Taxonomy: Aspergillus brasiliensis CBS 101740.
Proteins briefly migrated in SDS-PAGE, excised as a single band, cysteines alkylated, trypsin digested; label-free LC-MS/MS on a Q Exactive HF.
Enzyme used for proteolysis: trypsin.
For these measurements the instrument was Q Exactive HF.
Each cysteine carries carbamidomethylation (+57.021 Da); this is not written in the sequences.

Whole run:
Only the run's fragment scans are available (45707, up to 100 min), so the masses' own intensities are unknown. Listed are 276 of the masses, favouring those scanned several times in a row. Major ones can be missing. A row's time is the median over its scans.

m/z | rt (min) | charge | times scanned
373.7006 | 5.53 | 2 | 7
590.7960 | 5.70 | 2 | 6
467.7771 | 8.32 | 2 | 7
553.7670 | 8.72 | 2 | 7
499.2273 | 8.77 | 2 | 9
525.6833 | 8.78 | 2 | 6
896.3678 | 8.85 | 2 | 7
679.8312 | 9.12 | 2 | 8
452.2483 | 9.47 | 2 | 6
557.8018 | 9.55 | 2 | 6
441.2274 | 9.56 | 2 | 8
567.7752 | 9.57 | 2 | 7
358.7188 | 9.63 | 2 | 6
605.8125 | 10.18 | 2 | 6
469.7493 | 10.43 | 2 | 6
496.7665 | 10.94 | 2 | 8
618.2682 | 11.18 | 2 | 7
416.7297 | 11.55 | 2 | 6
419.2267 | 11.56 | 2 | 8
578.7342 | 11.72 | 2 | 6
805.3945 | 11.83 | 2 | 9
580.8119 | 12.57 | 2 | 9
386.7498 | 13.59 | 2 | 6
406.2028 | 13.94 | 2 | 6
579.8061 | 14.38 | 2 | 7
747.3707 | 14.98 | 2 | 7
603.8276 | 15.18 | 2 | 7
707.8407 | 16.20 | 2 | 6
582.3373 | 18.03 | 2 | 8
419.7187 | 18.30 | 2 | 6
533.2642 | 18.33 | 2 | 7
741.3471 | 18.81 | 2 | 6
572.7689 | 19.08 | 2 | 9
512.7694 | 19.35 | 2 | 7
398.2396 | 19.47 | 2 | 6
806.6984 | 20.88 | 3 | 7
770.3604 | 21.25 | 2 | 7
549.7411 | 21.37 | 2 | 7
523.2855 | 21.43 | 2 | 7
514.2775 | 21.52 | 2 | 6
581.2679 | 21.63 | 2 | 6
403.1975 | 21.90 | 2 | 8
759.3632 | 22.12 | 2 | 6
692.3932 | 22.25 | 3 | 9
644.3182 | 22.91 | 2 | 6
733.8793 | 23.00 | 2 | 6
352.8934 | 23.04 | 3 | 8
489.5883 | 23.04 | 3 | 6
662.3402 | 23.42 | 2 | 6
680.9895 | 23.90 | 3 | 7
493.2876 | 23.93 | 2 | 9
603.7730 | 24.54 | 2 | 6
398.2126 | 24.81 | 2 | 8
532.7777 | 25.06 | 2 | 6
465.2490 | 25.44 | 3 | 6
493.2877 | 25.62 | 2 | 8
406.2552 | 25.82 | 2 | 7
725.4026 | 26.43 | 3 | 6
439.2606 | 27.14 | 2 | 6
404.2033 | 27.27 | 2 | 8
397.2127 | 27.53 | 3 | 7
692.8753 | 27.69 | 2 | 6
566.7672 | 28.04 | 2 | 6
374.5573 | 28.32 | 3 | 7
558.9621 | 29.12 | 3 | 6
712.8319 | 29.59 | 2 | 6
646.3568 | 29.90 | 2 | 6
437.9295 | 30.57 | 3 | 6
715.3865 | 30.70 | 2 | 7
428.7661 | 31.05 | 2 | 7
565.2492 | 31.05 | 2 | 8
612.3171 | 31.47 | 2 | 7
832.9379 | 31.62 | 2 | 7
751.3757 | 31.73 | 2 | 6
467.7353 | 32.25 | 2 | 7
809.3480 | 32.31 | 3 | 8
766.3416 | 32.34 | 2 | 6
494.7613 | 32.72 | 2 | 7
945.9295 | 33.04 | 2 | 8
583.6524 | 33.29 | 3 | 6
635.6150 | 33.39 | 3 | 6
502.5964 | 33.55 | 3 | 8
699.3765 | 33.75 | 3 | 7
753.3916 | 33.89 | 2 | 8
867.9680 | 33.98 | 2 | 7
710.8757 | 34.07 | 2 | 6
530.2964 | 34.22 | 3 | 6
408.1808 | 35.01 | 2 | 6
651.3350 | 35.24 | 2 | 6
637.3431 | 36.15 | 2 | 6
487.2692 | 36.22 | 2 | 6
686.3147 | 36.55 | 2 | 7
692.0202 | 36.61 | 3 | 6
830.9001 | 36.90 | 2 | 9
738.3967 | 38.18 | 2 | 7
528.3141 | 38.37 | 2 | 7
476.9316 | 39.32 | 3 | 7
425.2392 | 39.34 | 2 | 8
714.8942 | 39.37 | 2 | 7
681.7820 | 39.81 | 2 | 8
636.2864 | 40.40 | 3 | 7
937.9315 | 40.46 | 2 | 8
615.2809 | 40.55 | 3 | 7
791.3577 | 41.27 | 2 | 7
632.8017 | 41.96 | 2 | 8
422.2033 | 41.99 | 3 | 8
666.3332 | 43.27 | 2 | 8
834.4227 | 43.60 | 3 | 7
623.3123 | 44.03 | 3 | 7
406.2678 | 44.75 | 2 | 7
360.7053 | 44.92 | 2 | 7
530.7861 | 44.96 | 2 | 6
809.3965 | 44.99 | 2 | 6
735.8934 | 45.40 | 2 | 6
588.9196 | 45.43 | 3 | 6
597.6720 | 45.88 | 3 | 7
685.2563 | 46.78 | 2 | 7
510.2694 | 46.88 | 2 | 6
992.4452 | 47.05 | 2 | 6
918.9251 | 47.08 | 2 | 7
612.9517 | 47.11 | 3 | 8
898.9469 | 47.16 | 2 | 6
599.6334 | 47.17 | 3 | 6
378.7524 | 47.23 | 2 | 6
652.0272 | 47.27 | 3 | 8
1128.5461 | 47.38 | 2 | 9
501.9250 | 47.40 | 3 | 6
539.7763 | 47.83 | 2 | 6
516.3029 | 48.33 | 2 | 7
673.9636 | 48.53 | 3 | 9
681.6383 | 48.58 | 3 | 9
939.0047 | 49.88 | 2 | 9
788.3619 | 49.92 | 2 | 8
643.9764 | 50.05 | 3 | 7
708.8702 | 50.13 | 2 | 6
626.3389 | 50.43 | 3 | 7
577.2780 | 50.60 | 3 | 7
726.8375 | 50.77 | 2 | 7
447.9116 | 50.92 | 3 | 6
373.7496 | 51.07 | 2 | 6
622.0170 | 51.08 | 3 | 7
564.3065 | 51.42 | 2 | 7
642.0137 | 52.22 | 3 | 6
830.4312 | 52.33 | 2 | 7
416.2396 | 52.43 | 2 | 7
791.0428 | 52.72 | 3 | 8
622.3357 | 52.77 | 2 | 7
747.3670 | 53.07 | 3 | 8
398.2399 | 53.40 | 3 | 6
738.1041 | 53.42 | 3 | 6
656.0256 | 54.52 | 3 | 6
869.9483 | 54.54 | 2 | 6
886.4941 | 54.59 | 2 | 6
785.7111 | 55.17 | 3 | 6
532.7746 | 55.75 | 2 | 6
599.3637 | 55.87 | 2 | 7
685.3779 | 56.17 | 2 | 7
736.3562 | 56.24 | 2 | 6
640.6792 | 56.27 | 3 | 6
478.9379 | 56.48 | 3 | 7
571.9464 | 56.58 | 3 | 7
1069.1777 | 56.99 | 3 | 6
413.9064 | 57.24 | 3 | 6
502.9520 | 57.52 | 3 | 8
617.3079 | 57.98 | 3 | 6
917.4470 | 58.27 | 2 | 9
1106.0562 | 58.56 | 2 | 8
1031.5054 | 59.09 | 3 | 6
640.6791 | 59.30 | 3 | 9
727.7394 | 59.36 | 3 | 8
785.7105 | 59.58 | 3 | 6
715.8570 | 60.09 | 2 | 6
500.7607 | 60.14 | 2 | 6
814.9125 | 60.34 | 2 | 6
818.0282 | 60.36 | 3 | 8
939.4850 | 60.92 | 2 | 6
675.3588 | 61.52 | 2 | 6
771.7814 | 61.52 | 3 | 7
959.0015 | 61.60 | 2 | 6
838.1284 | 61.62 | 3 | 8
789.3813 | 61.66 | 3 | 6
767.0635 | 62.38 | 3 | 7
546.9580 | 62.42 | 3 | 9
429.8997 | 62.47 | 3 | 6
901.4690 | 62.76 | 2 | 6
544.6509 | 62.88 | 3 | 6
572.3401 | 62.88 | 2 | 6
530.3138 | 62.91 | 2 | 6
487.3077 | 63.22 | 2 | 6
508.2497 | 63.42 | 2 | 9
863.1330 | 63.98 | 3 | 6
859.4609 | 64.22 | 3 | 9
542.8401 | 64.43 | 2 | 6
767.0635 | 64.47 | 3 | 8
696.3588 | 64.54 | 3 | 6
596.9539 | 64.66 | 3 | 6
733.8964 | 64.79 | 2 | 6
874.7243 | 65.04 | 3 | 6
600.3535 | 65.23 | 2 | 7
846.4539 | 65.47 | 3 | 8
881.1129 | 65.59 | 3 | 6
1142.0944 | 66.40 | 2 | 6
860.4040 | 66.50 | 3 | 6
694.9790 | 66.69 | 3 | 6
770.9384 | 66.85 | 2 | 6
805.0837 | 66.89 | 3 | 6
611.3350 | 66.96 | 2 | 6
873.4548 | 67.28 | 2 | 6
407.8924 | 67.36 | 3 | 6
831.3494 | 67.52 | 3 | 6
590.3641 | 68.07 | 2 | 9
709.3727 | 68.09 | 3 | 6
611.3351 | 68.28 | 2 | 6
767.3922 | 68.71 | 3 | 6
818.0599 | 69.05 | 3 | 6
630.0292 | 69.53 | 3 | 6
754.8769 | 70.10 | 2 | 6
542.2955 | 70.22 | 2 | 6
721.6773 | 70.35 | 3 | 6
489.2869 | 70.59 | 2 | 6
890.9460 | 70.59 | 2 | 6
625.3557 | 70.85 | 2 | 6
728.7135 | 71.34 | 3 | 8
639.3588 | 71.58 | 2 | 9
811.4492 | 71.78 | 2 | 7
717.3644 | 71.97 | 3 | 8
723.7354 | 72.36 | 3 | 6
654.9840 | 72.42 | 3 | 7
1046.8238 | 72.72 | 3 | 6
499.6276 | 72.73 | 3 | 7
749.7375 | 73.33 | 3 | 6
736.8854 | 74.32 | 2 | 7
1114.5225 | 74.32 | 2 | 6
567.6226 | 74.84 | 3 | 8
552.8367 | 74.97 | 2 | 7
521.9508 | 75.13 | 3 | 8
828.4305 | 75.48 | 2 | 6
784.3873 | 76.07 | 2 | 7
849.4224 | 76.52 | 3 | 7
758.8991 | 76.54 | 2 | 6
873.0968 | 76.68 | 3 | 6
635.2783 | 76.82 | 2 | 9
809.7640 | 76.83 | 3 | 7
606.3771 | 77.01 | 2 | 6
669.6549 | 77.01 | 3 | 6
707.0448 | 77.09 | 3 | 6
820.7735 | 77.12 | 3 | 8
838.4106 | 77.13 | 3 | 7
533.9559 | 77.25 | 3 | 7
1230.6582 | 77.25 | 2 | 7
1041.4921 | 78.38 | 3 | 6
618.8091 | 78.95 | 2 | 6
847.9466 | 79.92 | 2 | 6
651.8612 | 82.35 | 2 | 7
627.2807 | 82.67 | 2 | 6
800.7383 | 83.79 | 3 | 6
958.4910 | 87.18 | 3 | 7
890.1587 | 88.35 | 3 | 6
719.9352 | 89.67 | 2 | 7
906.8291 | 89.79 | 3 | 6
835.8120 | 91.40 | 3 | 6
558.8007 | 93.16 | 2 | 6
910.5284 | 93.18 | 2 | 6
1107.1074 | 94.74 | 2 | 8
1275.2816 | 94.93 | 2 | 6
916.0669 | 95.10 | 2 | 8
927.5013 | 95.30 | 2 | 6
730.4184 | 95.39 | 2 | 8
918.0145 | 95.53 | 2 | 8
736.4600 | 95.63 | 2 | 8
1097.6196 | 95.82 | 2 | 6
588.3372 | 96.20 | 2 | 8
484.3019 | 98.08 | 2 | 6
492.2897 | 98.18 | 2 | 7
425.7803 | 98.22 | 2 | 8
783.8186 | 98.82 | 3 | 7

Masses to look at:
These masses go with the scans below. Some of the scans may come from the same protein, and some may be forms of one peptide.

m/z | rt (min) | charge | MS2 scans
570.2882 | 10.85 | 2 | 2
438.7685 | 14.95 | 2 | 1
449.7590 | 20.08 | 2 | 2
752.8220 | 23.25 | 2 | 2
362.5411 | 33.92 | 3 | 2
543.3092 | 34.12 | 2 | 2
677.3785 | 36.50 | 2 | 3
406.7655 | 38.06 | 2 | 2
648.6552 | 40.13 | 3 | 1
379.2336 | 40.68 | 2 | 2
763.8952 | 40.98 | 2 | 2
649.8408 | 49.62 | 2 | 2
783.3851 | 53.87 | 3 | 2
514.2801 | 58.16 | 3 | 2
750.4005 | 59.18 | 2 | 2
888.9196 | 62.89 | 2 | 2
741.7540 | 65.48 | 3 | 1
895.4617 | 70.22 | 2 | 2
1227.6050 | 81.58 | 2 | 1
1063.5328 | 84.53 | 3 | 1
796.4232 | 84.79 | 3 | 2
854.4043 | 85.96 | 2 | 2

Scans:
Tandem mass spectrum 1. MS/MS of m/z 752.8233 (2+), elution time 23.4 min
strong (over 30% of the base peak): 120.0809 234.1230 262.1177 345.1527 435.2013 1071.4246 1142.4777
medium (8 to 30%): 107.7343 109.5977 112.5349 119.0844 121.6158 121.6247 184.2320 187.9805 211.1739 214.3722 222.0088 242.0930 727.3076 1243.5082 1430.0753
ID: NFTASEQEYCQK, strong
Source protein: Fatty acid synthase subunit alpha (ASPBRDRAFT_205359, A0A1L9UUG5)
Fragment ions: 120.0809 [F immonium]; 234.1230 [a2]; 262.1177 [b2]; 345.1527 [b3-H2O]; 435.2013 [y3]; 727.3076 [y5]; 1071.4246 [y8]; 1142.4777 [y9]; 1243.5082 [y10]

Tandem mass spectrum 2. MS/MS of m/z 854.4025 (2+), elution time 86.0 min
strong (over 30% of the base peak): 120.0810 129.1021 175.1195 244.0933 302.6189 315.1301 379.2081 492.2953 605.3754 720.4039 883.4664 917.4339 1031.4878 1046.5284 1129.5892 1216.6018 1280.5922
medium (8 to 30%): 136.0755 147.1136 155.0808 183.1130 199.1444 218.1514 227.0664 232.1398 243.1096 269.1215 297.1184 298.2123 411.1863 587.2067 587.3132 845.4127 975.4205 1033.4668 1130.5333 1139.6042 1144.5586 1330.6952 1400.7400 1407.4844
ID: QDALSM[Oxidation]YYDIIFGR, very strong
Source protein: Fatty acid synthase subunit alpha (ASPBRDRAFT_205359, A0A1L9UUG5)
Fragment ions: 120.0810 [F immonium]; 136.0755 [Y immonium]; 175.1195 [y1]; 227.0664 [b2-NH3]; 232.1398 [y2]; 244.0933 [b2]; 297.1184 [b3-H2O]; 315.1301 [b3]; 379.2081 [y3]; 411.1863 [b4-NH3]; 492.2953 [y4]; 605.3754 [y5]; 720.4039 [y6]; 883.4664 [y7]; 1046.5284 [y8]; 1216.6018 [y10-CH4SO]; 1280.5922 [y10]

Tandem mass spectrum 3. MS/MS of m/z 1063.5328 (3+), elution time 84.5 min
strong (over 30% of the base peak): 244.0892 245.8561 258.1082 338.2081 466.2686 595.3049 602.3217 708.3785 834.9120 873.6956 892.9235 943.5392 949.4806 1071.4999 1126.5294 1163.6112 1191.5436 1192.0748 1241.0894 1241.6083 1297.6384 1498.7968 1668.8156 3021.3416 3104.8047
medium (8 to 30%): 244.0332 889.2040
ID: [Gln->pyro-Glu]-QLLQEIVIQEDLDPFEASKETAEEFKR, weak
Source protein: Fatty acid synthase subunit alpha (ASPBRDRAFT_205359, A0A1L9UUG5), if the peptide is right
Fragment ions: 258.1082 [internal QE]; 338.2081 [b3]; 466.2686 [b4]; 595.3049 [b5]; 708.3785 [b6]; 834.9120 [y14²⁺]; 1126.5294 [y19-NH3²⁺]; 1241.0894 [y21²⁺]; 1297.6384 [y22²⁺]; 1668.8156 [y14]

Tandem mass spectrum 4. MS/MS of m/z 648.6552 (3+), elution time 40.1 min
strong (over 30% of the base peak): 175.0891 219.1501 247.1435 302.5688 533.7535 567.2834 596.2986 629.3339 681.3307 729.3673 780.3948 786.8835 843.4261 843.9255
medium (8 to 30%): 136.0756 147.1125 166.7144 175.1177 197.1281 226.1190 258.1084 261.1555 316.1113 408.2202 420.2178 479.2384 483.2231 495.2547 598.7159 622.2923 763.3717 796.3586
ID: GAEIDAELQAEDEQRLR selected as M+1, strong
Source protein: Uncharacterized protein (ASPBRDRAFT_115268, A0A1L9V025)
Fragment ions: 175.1177 [y1]; 258.1084 [b3]; 316.1113 [internal DAE]; 629.3339 [y10²⁺]; 729.3673 [y12²⁺]; 786.8835 [y13²⁺]; 843.4261 [y14²⁺]; 843.9255 [y14²⁺ isotope]

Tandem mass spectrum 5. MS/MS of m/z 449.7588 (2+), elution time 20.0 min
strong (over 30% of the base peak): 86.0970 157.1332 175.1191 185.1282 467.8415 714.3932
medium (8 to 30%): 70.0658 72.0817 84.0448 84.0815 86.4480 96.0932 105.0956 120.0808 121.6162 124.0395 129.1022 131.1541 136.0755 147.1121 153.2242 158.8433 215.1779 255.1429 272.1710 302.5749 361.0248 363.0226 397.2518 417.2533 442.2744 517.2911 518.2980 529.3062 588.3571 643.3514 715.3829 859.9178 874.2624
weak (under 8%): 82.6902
ID: AIANSGLPR, very strong
Source protein: D-xylose reductase [NAD(P)H] (ASPBRDRAFT_45858, A0A1L9UCW6)
Fragment ions: 70.0658 [P immonium]; 86.0970 [L/I immonium]; 157.1332 [a2]; 175.1191 [y1]; 185.1282 [b2]; 255.1429 [y2-NH3]; 272.1710 [y2]; 442.2744 [y4]; 529.3062 [y5]; 643.3514 [y6]; 714.3932 [y7]

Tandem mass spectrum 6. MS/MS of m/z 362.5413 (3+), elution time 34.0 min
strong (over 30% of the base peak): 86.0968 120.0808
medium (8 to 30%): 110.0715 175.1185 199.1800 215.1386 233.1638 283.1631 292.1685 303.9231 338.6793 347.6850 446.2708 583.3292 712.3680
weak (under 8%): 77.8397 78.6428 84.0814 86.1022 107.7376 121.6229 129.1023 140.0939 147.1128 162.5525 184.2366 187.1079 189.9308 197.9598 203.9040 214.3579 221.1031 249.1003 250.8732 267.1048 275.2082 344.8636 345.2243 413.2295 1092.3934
ID: FILEHTGIR, very strong
Source protein: Fatty acid synthase subunit alpha (ASPBRDRAFT_205359, A0A1L9UUG5)
Fragment ions: 86.0968 [L/I immonium]; 110.0715 [H immonium]; 120.0808 [F immonium]; 175.1185 [y1]; 233.1638 [a2]; 283.1631 [y5-H2O²⁺]; 292.1685 [y5²⁺]; 345.2243 [y3]; 347.6850 [y6-H2O²⁺]; 413.2295 [y7²⁺]; 446.2708 [y4]; 583.3292 [y5]; 712.3680 [y6]

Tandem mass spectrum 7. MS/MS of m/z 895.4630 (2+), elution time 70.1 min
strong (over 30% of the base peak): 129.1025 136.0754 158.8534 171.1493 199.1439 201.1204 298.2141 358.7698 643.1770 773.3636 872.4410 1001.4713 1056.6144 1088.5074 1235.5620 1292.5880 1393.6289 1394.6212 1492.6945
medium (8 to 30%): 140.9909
ID: VVVVTGFSEVGPWGNSR, very strong
Source protein: Fatty acid synthase subunit alpha (ASPBRDRAFT_205359, A0A1L9UUG5)
Fragment ions: 171.1493 [a2]; 199.1439 [b2]; 201.1204 [internal VT]; 298.2141 [b3]; 773.3636 [y7]; 872.4410 [y8]; 1001.4713 [y9]; 1088.5074 [y10]; 1235.5620 [y11]; 1292.5880 [y12]; 1393.6289 [y13]; 1394.6212 [y13 isotope]; 1492.6945 [y14]

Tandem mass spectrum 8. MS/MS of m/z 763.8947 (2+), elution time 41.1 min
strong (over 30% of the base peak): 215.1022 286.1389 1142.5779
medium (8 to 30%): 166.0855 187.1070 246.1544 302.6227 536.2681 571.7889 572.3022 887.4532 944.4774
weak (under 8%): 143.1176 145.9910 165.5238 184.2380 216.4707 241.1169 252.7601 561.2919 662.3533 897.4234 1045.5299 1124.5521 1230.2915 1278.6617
ID: DVAVPTGPQTTVDAR, very strong
Source protein: Fatty acid synthase subunit alpha (ASPBRDRAFT_205359, A0A1L9UUG5)
Fragment ions: 187.1070 [a2]; 215.1022 [b2]; 246.1544 [y2]; 286.1389 [b3]; 561.2919 [y5]; 571.7889 [y11²⁺]; 662.3533 [y6]; 887.4532 [y8]; 944.4774 [y9]; 1045.5299 [y10]; 1124.5521 [y11-H2O]; 1142.5779 [y11]

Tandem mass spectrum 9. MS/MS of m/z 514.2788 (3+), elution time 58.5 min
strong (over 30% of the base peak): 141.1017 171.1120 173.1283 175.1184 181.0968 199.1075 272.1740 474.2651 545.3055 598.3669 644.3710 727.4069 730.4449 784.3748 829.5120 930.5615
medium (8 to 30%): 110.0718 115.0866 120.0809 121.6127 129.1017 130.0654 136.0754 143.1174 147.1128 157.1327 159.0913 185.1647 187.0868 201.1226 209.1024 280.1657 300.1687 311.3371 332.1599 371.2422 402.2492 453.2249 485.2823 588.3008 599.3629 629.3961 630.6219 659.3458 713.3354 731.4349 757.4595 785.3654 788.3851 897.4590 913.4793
ID: AHPFPYAIVAGIER, very strong
Source protein: 60S ribosomal protein L27 (ASPBRDRAFT_31532, A0A1L9UG51)
Fragment ions: 110.0718 [H immonium]; 120.0809 [F immonium]; 136.0754 [Y immonium]; 175.1184 [y1]; 209.1024 [b2]; 332.1599 [internal PYA]; 453.2249 [b4]; 474.2651 [y4]; 545.3055 [y5]; 644.3710 [y6]; 713.3354 [b6]; 757.4595 [y7]; 784.3748 [b7]; 897.4590 [b8]

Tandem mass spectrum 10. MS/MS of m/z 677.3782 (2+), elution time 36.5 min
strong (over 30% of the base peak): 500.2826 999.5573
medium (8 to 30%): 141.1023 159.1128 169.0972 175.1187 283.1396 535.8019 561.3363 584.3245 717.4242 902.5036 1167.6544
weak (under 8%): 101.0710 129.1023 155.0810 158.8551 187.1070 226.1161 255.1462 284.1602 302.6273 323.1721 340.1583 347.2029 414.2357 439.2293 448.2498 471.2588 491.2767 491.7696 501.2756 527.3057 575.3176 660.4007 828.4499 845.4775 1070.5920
ID: SVPAPGQGVLTTAR, very strong
Source protein: Fatty acid synthase subunit alpha (ASPBRDRAFT_205359, A0A1L9UUG5)
Fragment ions: 101.0710 [Q immonium]; 155.0810 [internal PG]; 159.1128 [a2]; 169.0972 [b2-H2O]; 175.1187 [y1]; 187.1070 [b2]; 226.1161 [internal APG]; 283.1396 [internal PGQ]; 284.1602 [b3]; 323.1721 [internal PAPG]; 340.1583 [internal PGQG]; 347.2029 [y3]; 414.2357 [y8-H2O²⁺]; 439.2293 [internal PGQGV]; 448.2498 [y4]; 491.2767 [y10-H2O²⁺]; 491.7696 [y10-NH3²⁺]; 500.2826 [y10²⁺]; 535.8019 [y11²⁺]; 561.3363 [y5]; 575.3176 [y12-H2O²⁺]; 584.3245 [y12²⁺]; 660.4007 [y6]; 717.4242 [y7]; 828.4499 [y8-NH3]; 845.4775 [y8]; 902.5036 [y9]; 999.5573 [y10]; 1070.5920 [y11]; 1167.6544 [y12]

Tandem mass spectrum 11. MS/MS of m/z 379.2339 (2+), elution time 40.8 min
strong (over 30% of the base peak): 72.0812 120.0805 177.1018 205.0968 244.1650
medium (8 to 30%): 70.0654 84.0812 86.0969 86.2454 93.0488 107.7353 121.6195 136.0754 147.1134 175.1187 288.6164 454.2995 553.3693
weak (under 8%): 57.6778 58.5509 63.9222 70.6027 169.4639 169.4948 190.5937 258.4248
ID: GFVPLPK, strong
Source protein: D-xylose reductase [NAD(P)H] (ASPBRDRAFT_45858, A0A1L9UCW6)
Fragment ions: 70.0654 [P immonium]; 72.0812 [V immonium]; 84.0812 [K-NH3 immonium]; 86.0969 [L/I immonium]; 120.0805 [F immonium]; 147.1134 [y1]; 177.1018 [a2]; 205.0968 [b2]; 244.1650 [y2]; 454.2995 [y4]; 553.3693 [y5]

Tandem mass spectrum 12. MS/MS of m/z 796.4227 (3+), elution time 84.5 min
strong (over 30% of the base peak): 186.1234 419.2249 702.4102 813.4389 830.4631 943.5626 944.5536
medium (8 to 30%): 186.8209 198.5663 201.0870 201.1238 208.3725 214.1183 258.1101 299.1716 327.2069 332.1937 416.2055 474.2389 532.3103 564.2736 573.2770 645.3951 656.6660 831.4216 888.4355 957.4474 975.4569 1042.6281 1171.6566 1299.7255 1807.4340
ID: NVLM[Oxidation]TGAGAGSIGAEVLQGLISGGAK, very strong
Source protein: Fatty acid synthase subunit alpha (ASPBRDRAFT_205359, A0A1L9UUG5)
Fragment ions: 186.1234 [a2]; 201.0870 [internal AE]; 201.1238 [y2-NH3]; 214.1183 [b2]; 258.1101 [internal GAE]; 299.1716 [internal LQG]; 327.2069 [b3]; 332.1937 [y4]; 419.2249 [y5]; 474.2389 [b4]; 532.3103 [y6]; 645.3951 [y7]; 702.4102 [y8]; 813.4389 [y9-NH3]; 830.4631 [y9]; 888.4355 [b10]; 943.5626 [y10]; 957.4474 [b11-H2O]; 975.4569 [b11]; 1042.6281 [y11]; 1171.6566 [y12]; 1299.7255 [y14]

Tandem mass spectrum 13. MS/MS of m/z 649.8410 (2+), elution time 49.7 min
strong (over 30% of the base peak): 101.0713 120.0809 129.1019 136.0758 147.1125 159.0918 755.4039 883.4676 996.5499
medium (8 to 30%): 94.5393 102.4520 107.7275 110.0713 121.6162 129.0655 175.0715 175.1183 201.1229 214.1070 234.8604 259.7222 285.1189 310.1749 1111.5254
ID: SSQLQFNALYK, very strong
Source protein: Fatty acid synthase subunit alpha (ASPBRDRAFT_205359, A0A1L9UUG5)
Fragment ions: 101.0713 [Q immonium]; 120.0809 [F immonium]; 129.1019 [y1-H2O]; 136.0758 [Y immonium]; 147.1125 [y1]; 175.0715 [b2]; 285.1189 [b3-H2O]; 310.1749 [y2]; 755.4039 [y6]; 883.4676 [y7]; 996.5499 [y8]

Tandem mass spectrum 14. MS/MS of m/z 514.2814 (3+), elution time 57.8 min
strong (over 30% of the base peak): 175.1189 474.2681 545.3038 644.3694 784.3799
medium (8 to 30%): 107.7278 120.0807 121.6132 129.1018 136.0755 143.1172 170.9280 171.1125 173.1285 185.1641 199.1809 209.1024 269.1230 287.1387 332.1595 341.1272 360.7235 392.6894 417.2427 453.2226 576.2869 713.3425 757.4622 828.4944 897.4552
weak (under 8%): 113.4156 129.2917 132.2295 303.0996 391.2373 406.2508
Same precursor as scan 9. Shared peaks include that scan's b6, b7, b8, y1, y4, y5, y6 and y7.
ID: AHPFPYAIVAGIER, very strong
Source protein: 60S ribosomal protein L27 (ASPBRDRAFT_31532, A0A1L9UG51)
Fragment ions: 120.0807 [F immonium]; 136.0755 [Y immonium]; 143.1172 [internal VA-CO]; 171.1125 [internal VA]; 175.1189 [y1]; 209.1024 [b2]; 287.1387 [y2-NH3]; 332.1595 [internal PYA]; 392.6894 [b7²⁺]; 417.2427 [y3]; 453.2226 [b4]; 474.2681 [y4]; 545.3038 [y5]; 644.3694 [y6]; 713.3425 [b6]; 757.4622 [y7]; 784.3799 [b7]; 828.4944 [y8]; 897.4552 [b8]

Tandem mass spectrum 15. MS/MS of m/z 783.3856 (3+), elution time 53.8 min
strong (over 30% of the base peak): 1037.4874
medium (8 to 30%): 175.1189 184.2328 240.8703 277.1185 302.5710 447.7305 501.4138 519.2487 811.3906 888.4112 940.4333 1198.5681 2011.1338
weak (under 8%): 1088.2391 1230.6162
ID: EHGEKVEIFELPESGEYTVR, strong
Source protein: Fatty acid synthase subunit alpha (ASPBRDRAFT_205359, A0A1L9UUG5)
Fragment ions: 175.1189 [y1]; 277.1185 [internal FE]; 519.2487 [y9²⁺]; 811.3906 [y7]; 940.4333 [y8]; 1037.4874 [y9]; 1198.5681 [b10]

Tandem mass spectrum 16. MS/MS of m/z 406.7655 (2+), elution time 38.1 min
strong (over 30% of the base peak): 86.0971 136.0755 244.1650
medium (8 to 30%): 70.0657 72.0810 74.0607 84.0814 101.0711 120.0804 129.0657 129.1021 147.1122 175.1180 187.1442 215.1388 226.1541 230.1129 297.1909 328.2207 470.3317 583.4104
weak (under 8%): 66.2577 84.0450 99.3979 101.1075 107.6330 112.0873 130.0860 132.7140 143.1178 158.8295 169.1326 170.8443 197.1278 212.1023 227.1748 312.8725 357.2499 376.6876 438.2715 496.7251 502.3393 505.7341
ID: GATLLIPK, very strong
Source protein: Fatty acid synthase subunit alpha (ASPBRDRAFT_205359, A0A1L9UUG5)
Fragment ions: 70.0657 [P immonium]; 74.0607 [T immonium]; 84.0814 [K-NH3 immonium]; 86.0971 [L/I immonium]; 101.0711 [a2]; 101.1075 [K immonium]; 129.0657 [b2]; 129.1021 [y1-H2O]; 130.0860 [y1-NH3]; 147.1122 [y1]; 187.1442 [internal TL-CO]; 197.1278 [internal TL-H2O]; 212.1023 [b3-H2O]; 215.1388 [internal TL]; 226.1541 [y2-H2O]; 227.1748 [internal LL]; 230.1129 [b3]; 244.1650 [y2]; 328.2207 [internal TLL]; 357.2499 [y3]; 438.2715 [b5-H2O]; 470.3317 [y4]; 583.4104 [y5]

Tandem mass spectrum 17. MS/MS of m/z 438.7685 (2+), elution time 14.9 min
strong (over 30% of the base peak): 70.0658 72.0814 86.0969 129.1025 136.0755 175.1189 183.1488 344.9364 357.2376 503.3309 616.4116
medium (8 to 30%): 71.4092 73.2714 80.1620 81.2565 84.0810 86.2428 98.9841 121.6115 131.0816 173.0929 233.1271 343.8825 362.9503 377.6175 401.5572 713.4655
ID: YPLKVTR, strong
Source protein: 60S ribosomal protein L27 (ASPBRDRAFT_31532, A0A1L9UG51)
Fragment ions: 70.0658 [P immonium]; 72.0814 [V immonium]; 84.0810 [K-NH3 immonium]; 86.0969 [L/I immonium]; 136.0755 [Y immonium]; 175.1189 [y1]; 233.1271 [a2]; 357.2376 [y6²⁺]; 503.3309 [y4]; 616.4116 [y5]; 713.4655 [y6]

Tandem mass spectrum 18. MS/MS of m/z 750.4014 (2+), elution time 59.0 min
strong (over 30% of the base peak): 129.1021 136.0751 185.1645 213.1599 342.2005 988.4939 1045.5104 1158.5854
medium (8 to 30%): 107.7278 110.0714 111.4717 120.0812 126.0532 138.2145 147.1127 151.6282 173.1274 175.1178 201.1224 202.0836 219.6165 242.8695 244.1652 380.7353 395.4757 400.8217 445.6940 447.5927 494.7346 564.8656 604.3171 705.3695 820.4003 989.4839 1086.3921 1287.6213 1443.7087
ID: IVEIGPADTLGGMAR, very strong
Source protein: Fatty acid synthase subunit alpha (ASPBRDRAFT_205359, A0A1L9UUG5)
Fragment ions: 175.1178 [y1]; 185.1645 [a2]; 213.1599 [b2]; 342.2005 [b3]; 604.3171 [y6]; 705.3695 [y7]; 820.4003 [y8]; 988.4939 [y10]; 1045.5104 [y11]; 1158.5854 [y12]; 1287.6213 [y13]

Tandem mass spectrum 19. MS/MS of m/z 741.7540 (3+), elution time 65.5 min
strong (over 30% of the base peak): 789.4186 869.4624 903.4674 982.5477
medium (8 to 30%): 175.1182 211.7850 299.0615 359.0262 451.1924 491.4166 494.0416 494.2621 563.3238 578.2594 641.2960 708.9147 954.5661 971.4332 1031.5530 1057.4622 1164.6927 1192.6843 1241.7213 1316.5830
ID: ELREVIELPLKNPELFQR, strong
Source protein: AAA+ ATPase domain-containing protein (ASPBRDRAFT_128516, A0A1L9UGN4)
Fragment ions: 175.1182 [y1]; 563.3238 [y4]; 708.9147 [b12-H2O²⁺]; 789.4186 [y6]; 869.4624 [b7]; 903.4674 [y7]; 982.5477 [b8]; 1031.5530 [y8]; 1164.6927 [a10]; 1192.6843 [b10]

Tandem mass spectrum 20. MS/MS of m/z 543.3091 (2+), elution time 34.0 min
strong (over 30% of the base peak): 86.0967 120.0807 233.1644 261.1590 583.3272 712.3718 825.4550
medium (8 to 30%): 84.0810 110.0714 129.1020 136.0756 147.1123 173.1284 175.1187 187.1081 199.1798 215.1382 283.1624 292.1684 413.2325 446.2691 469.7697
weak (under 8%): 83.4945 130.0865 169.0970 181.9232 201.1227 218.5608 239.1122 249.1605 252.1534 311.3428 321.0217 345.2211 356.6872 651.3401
Same neutral mass as scan 6, in a different charge state and at about the same time. The peaks in common include that scan's y1, y3, y4, y5, y5²⁺, y6 and y7²⁺.
ID: FILEHTGIR, very strong
Source protein: Fatty acid synthase subunit alpha (ASPBRDRAFT_205359, A0A1L9UUG5)
Fragment ions: 86.0967 [L/I immonium]; 110.0714 [H immonium]; 120.0807 [F immonium]; 175.1187 [y1]; 233.1644 [a2]; 239.1122 [internal HT]; 261.1590 [b2]; 283.1624 [y5-H2O²⁺]; 292.1684 [y5²⁺]; 345.2211 [y3]; 356.6872 [y6²⁺]; 413.2325 [y7²⁺]; 446.2691 [y4]; 469.7697 [y8²⁺]; 583.3272 [y5]; 712.3718 [y6]; 825.4550 [y7]

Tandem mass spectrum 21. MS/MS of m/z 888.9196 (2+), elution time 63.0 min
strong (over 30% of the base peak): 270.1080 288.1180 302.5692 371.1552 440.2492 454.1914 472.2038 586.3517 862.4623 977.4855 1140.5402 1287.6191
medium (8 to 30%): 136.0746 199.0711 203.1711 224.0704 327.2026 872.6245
ID: [Acetyl]-SSATTFYDFEPVDKK, strong
Source protein: Glutathione peroxidase (ASPBRDRAFT_116951, A0A1L9UWB8)
Fragment ions: 136.0746 [Y immonium]; 199.0711 [b2-H2O]; 270.1080 [b3-H2O]; 288.1180 [b3]; 371.1552 [b4-H2O]; 440.2492 [internal PVDK]; 472.2038 [b5-H2O]; 586.3517 [y5]; 862.4623 [y7]; 977.4855 [y8]; 1140.5402 [y9]; 1287.6191 [y10]

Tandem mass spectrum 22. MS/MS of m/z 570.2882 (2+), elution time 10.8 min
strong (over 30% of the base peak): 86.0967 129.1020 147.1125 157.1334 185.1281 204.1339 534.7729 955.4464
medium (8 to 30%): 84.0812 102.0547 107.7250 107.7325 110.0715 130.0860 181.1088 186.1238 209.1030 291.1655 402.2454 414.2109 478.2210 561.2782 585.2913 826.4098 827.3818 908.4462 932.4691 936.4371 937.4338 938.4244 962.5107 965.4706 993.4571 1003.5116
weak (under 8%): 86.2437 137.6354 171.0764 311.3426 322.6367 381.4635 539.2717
ID: ALEDRYTSGK, very strong
Source protein: 60S ribosomal protein L27 (ASPBRDRAFT_31532, A0A1L9UG51)
Fragment ions: 84.0812 [K-NH3 immonium]; 86.0967 [L/I immonium]; 102.0547 [E immonium]; 129.1020 [y1-H2O]; 130.0860 [y1-NH3]; 147.1125 [y1]; 157.1334 [a2]; 185.1281 [b2]; 186.1238 [y2-H2O]; 204.1339 [y2]; 291.1655 [y3]; 478.2210 [y8²⁺]; 534.7729 [y9²⁺]; 561.2782 [parent-H2O²⁺]; 585.2913 [b5]; 826.4098 [y7]; 908.4462 [a8]; 936.4371 [b8]; 937.4338 [y8-H2O]; 938.4244 [y8-NH3]; 955.4464 [y8]; 965.4706 [a9]; 993.4571 [b9]

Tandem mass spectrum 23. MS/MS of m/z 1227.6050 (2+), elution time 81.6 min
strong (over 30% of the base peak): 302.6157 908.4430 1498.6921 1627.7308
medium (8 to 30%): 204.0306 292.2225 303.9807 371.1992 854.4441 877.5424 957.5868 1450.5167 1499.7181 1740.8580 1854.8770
ID: VGVDVENIESFNIENETFIER selected as M+1, strong
Source protein: Fatty acid synthase subunit alpha (ASPBRDRAFT_205359, A0A1L9UUG5)
Fragment ions: 371.1992 [b4]; 908.4430 [y7]; 1498.6921 [y12]; 1627.7308 [y13]; 1740.8580 [y14]; 1854.8770 [y15]

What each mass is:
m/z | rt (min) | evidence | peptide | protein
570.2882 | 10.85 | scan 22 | ALEDRYTSGK | 60S ribosomal protein L27 (A0A1L9UG51)
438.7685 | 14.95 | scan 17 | YPLKVTR | 60S ribosomal protein L27 (A0A1L9UG51)
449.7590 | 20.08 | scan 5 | AIANSGLPR | D-xylose reductase [NAD(P)H] (A0A1L9UCW6)
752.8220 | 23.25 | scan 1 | NFTASEQEYCQK | Fatty acid synthase subunit alpha (A0A1L9UUG5)
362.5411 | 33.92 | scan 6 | FILEHTGIR | Fatty acid synthase subunit alpha (A0A1L9UUG5)
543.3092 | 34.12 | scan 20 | FILEHTGIR | Fatty acid synthase subunit alpha (A0A1L9UUG5)
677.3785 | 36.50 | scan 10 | SVPAPGQGVLTTAR | Fatty acid synthase subunit alpha (A0A1L9UUG5)
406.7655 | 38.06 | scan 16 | GATLLIPK | Fatty acid synthase subunit alpha (A0A1L9UUG5)
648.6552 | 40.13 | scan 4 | GAEIDAELQAEDEQRLR selected as M+1 | Uncharacterized protein (A0A1L9V025)
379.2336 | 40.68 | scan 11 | GFVPLPK | D-xylose reductase [NAD(P)H] (A0A1L9UCW6)
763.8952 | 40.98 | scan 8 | DVAVPTGPQTTVDAR | Fatty acid synthase subunit alpha (A0A1L9UUG5)
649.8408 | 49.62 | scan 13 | SSQLQFNALYK | Fatty acid synthase subunit alpha (A0A1L9UUG5)
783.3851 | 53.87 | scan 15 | EHGEKVEIFELPESGEYTVR | Fatty acid synthase subunit alpha (A0A1L9UUG5)
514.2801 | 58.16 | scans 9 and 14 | AHPFPYAIVAGIER | 60S ribosomal protein L27 (A0A1L9UG51)
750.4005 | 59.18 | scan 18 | IVEIGPADTLGGMAR | Fatty acid synthase subunit alpha (A0A1L9UUG5)
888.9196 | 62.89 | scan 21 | [Acetyl]-SSATTFYDFEPVDKK | Glutathione peroxidase (A0A1L9UWB8)
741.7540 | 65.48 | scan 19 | ELREVIELPLKNPELFQR | AAA+ ATPase domain-containing protein (A0A1L9UGN4)
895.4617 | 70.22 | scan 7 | VVVVTGFSEVGPWGNSR | Fatty acid synthase subunit alpha (A0A1L9UUG5)
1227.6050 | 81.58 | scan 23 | VGVDVENIESFNIENETFIER selected as M+1 | Fatty acid synthase subunit alpha (A0A1L9UUG5)
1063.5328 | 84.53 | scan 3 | [Gln->pyro-Glu]-QLLQEIVIQEDLDPFEASKETAEEFKR (uncertain) | Fatty acid synthase subunit alpha (A0A1L9UUG5), if the peptide is right
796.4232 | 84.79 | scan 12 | NVLM[Oxidation]TGAGAGSIGAEVLQGLISGGAK | Fatty acid synthase subunit alpha (A0A1L9UUG5)
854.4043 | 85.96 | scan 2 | QDALSM[Oxidation]YYDIIFGR | Fatty acid synthase subunit alpha (A0A1L9UUG5)

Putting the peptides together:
- Scans 1, 2, 6, 7, 8, 10, 12, 13, 15, 16, 18, 20 and 23: 12 peptides of Fatty acid synthase subunit alpha (ASPBRDRAFT_205359, A0A1L9UUG5). These scans cover residues 44-58, 407-420, 488-502, 560-570, 654-679, 993-1009, 1071-1079, 1122-1141, 1145-1152, 1392-1405 and 1745-1777 of its 1862 residues. Scan 3 may belong here too.
- Scans 5 and 11: 2 peptides of D-xylose reductase [NAD(P)H] (ASPBRDRAFT_45858, A0A1L9UCW6). These scans cover residues 64-72 and 233-239 of its 282 residues.
- Scans 9, 14, 17 and 22: 3 peptides of 60S ribosomal protein L27 (ASPBRDRAFT_31532, A0A1L9UG51). These scans cover residues 31-51 and 113-122 of its 132 residues.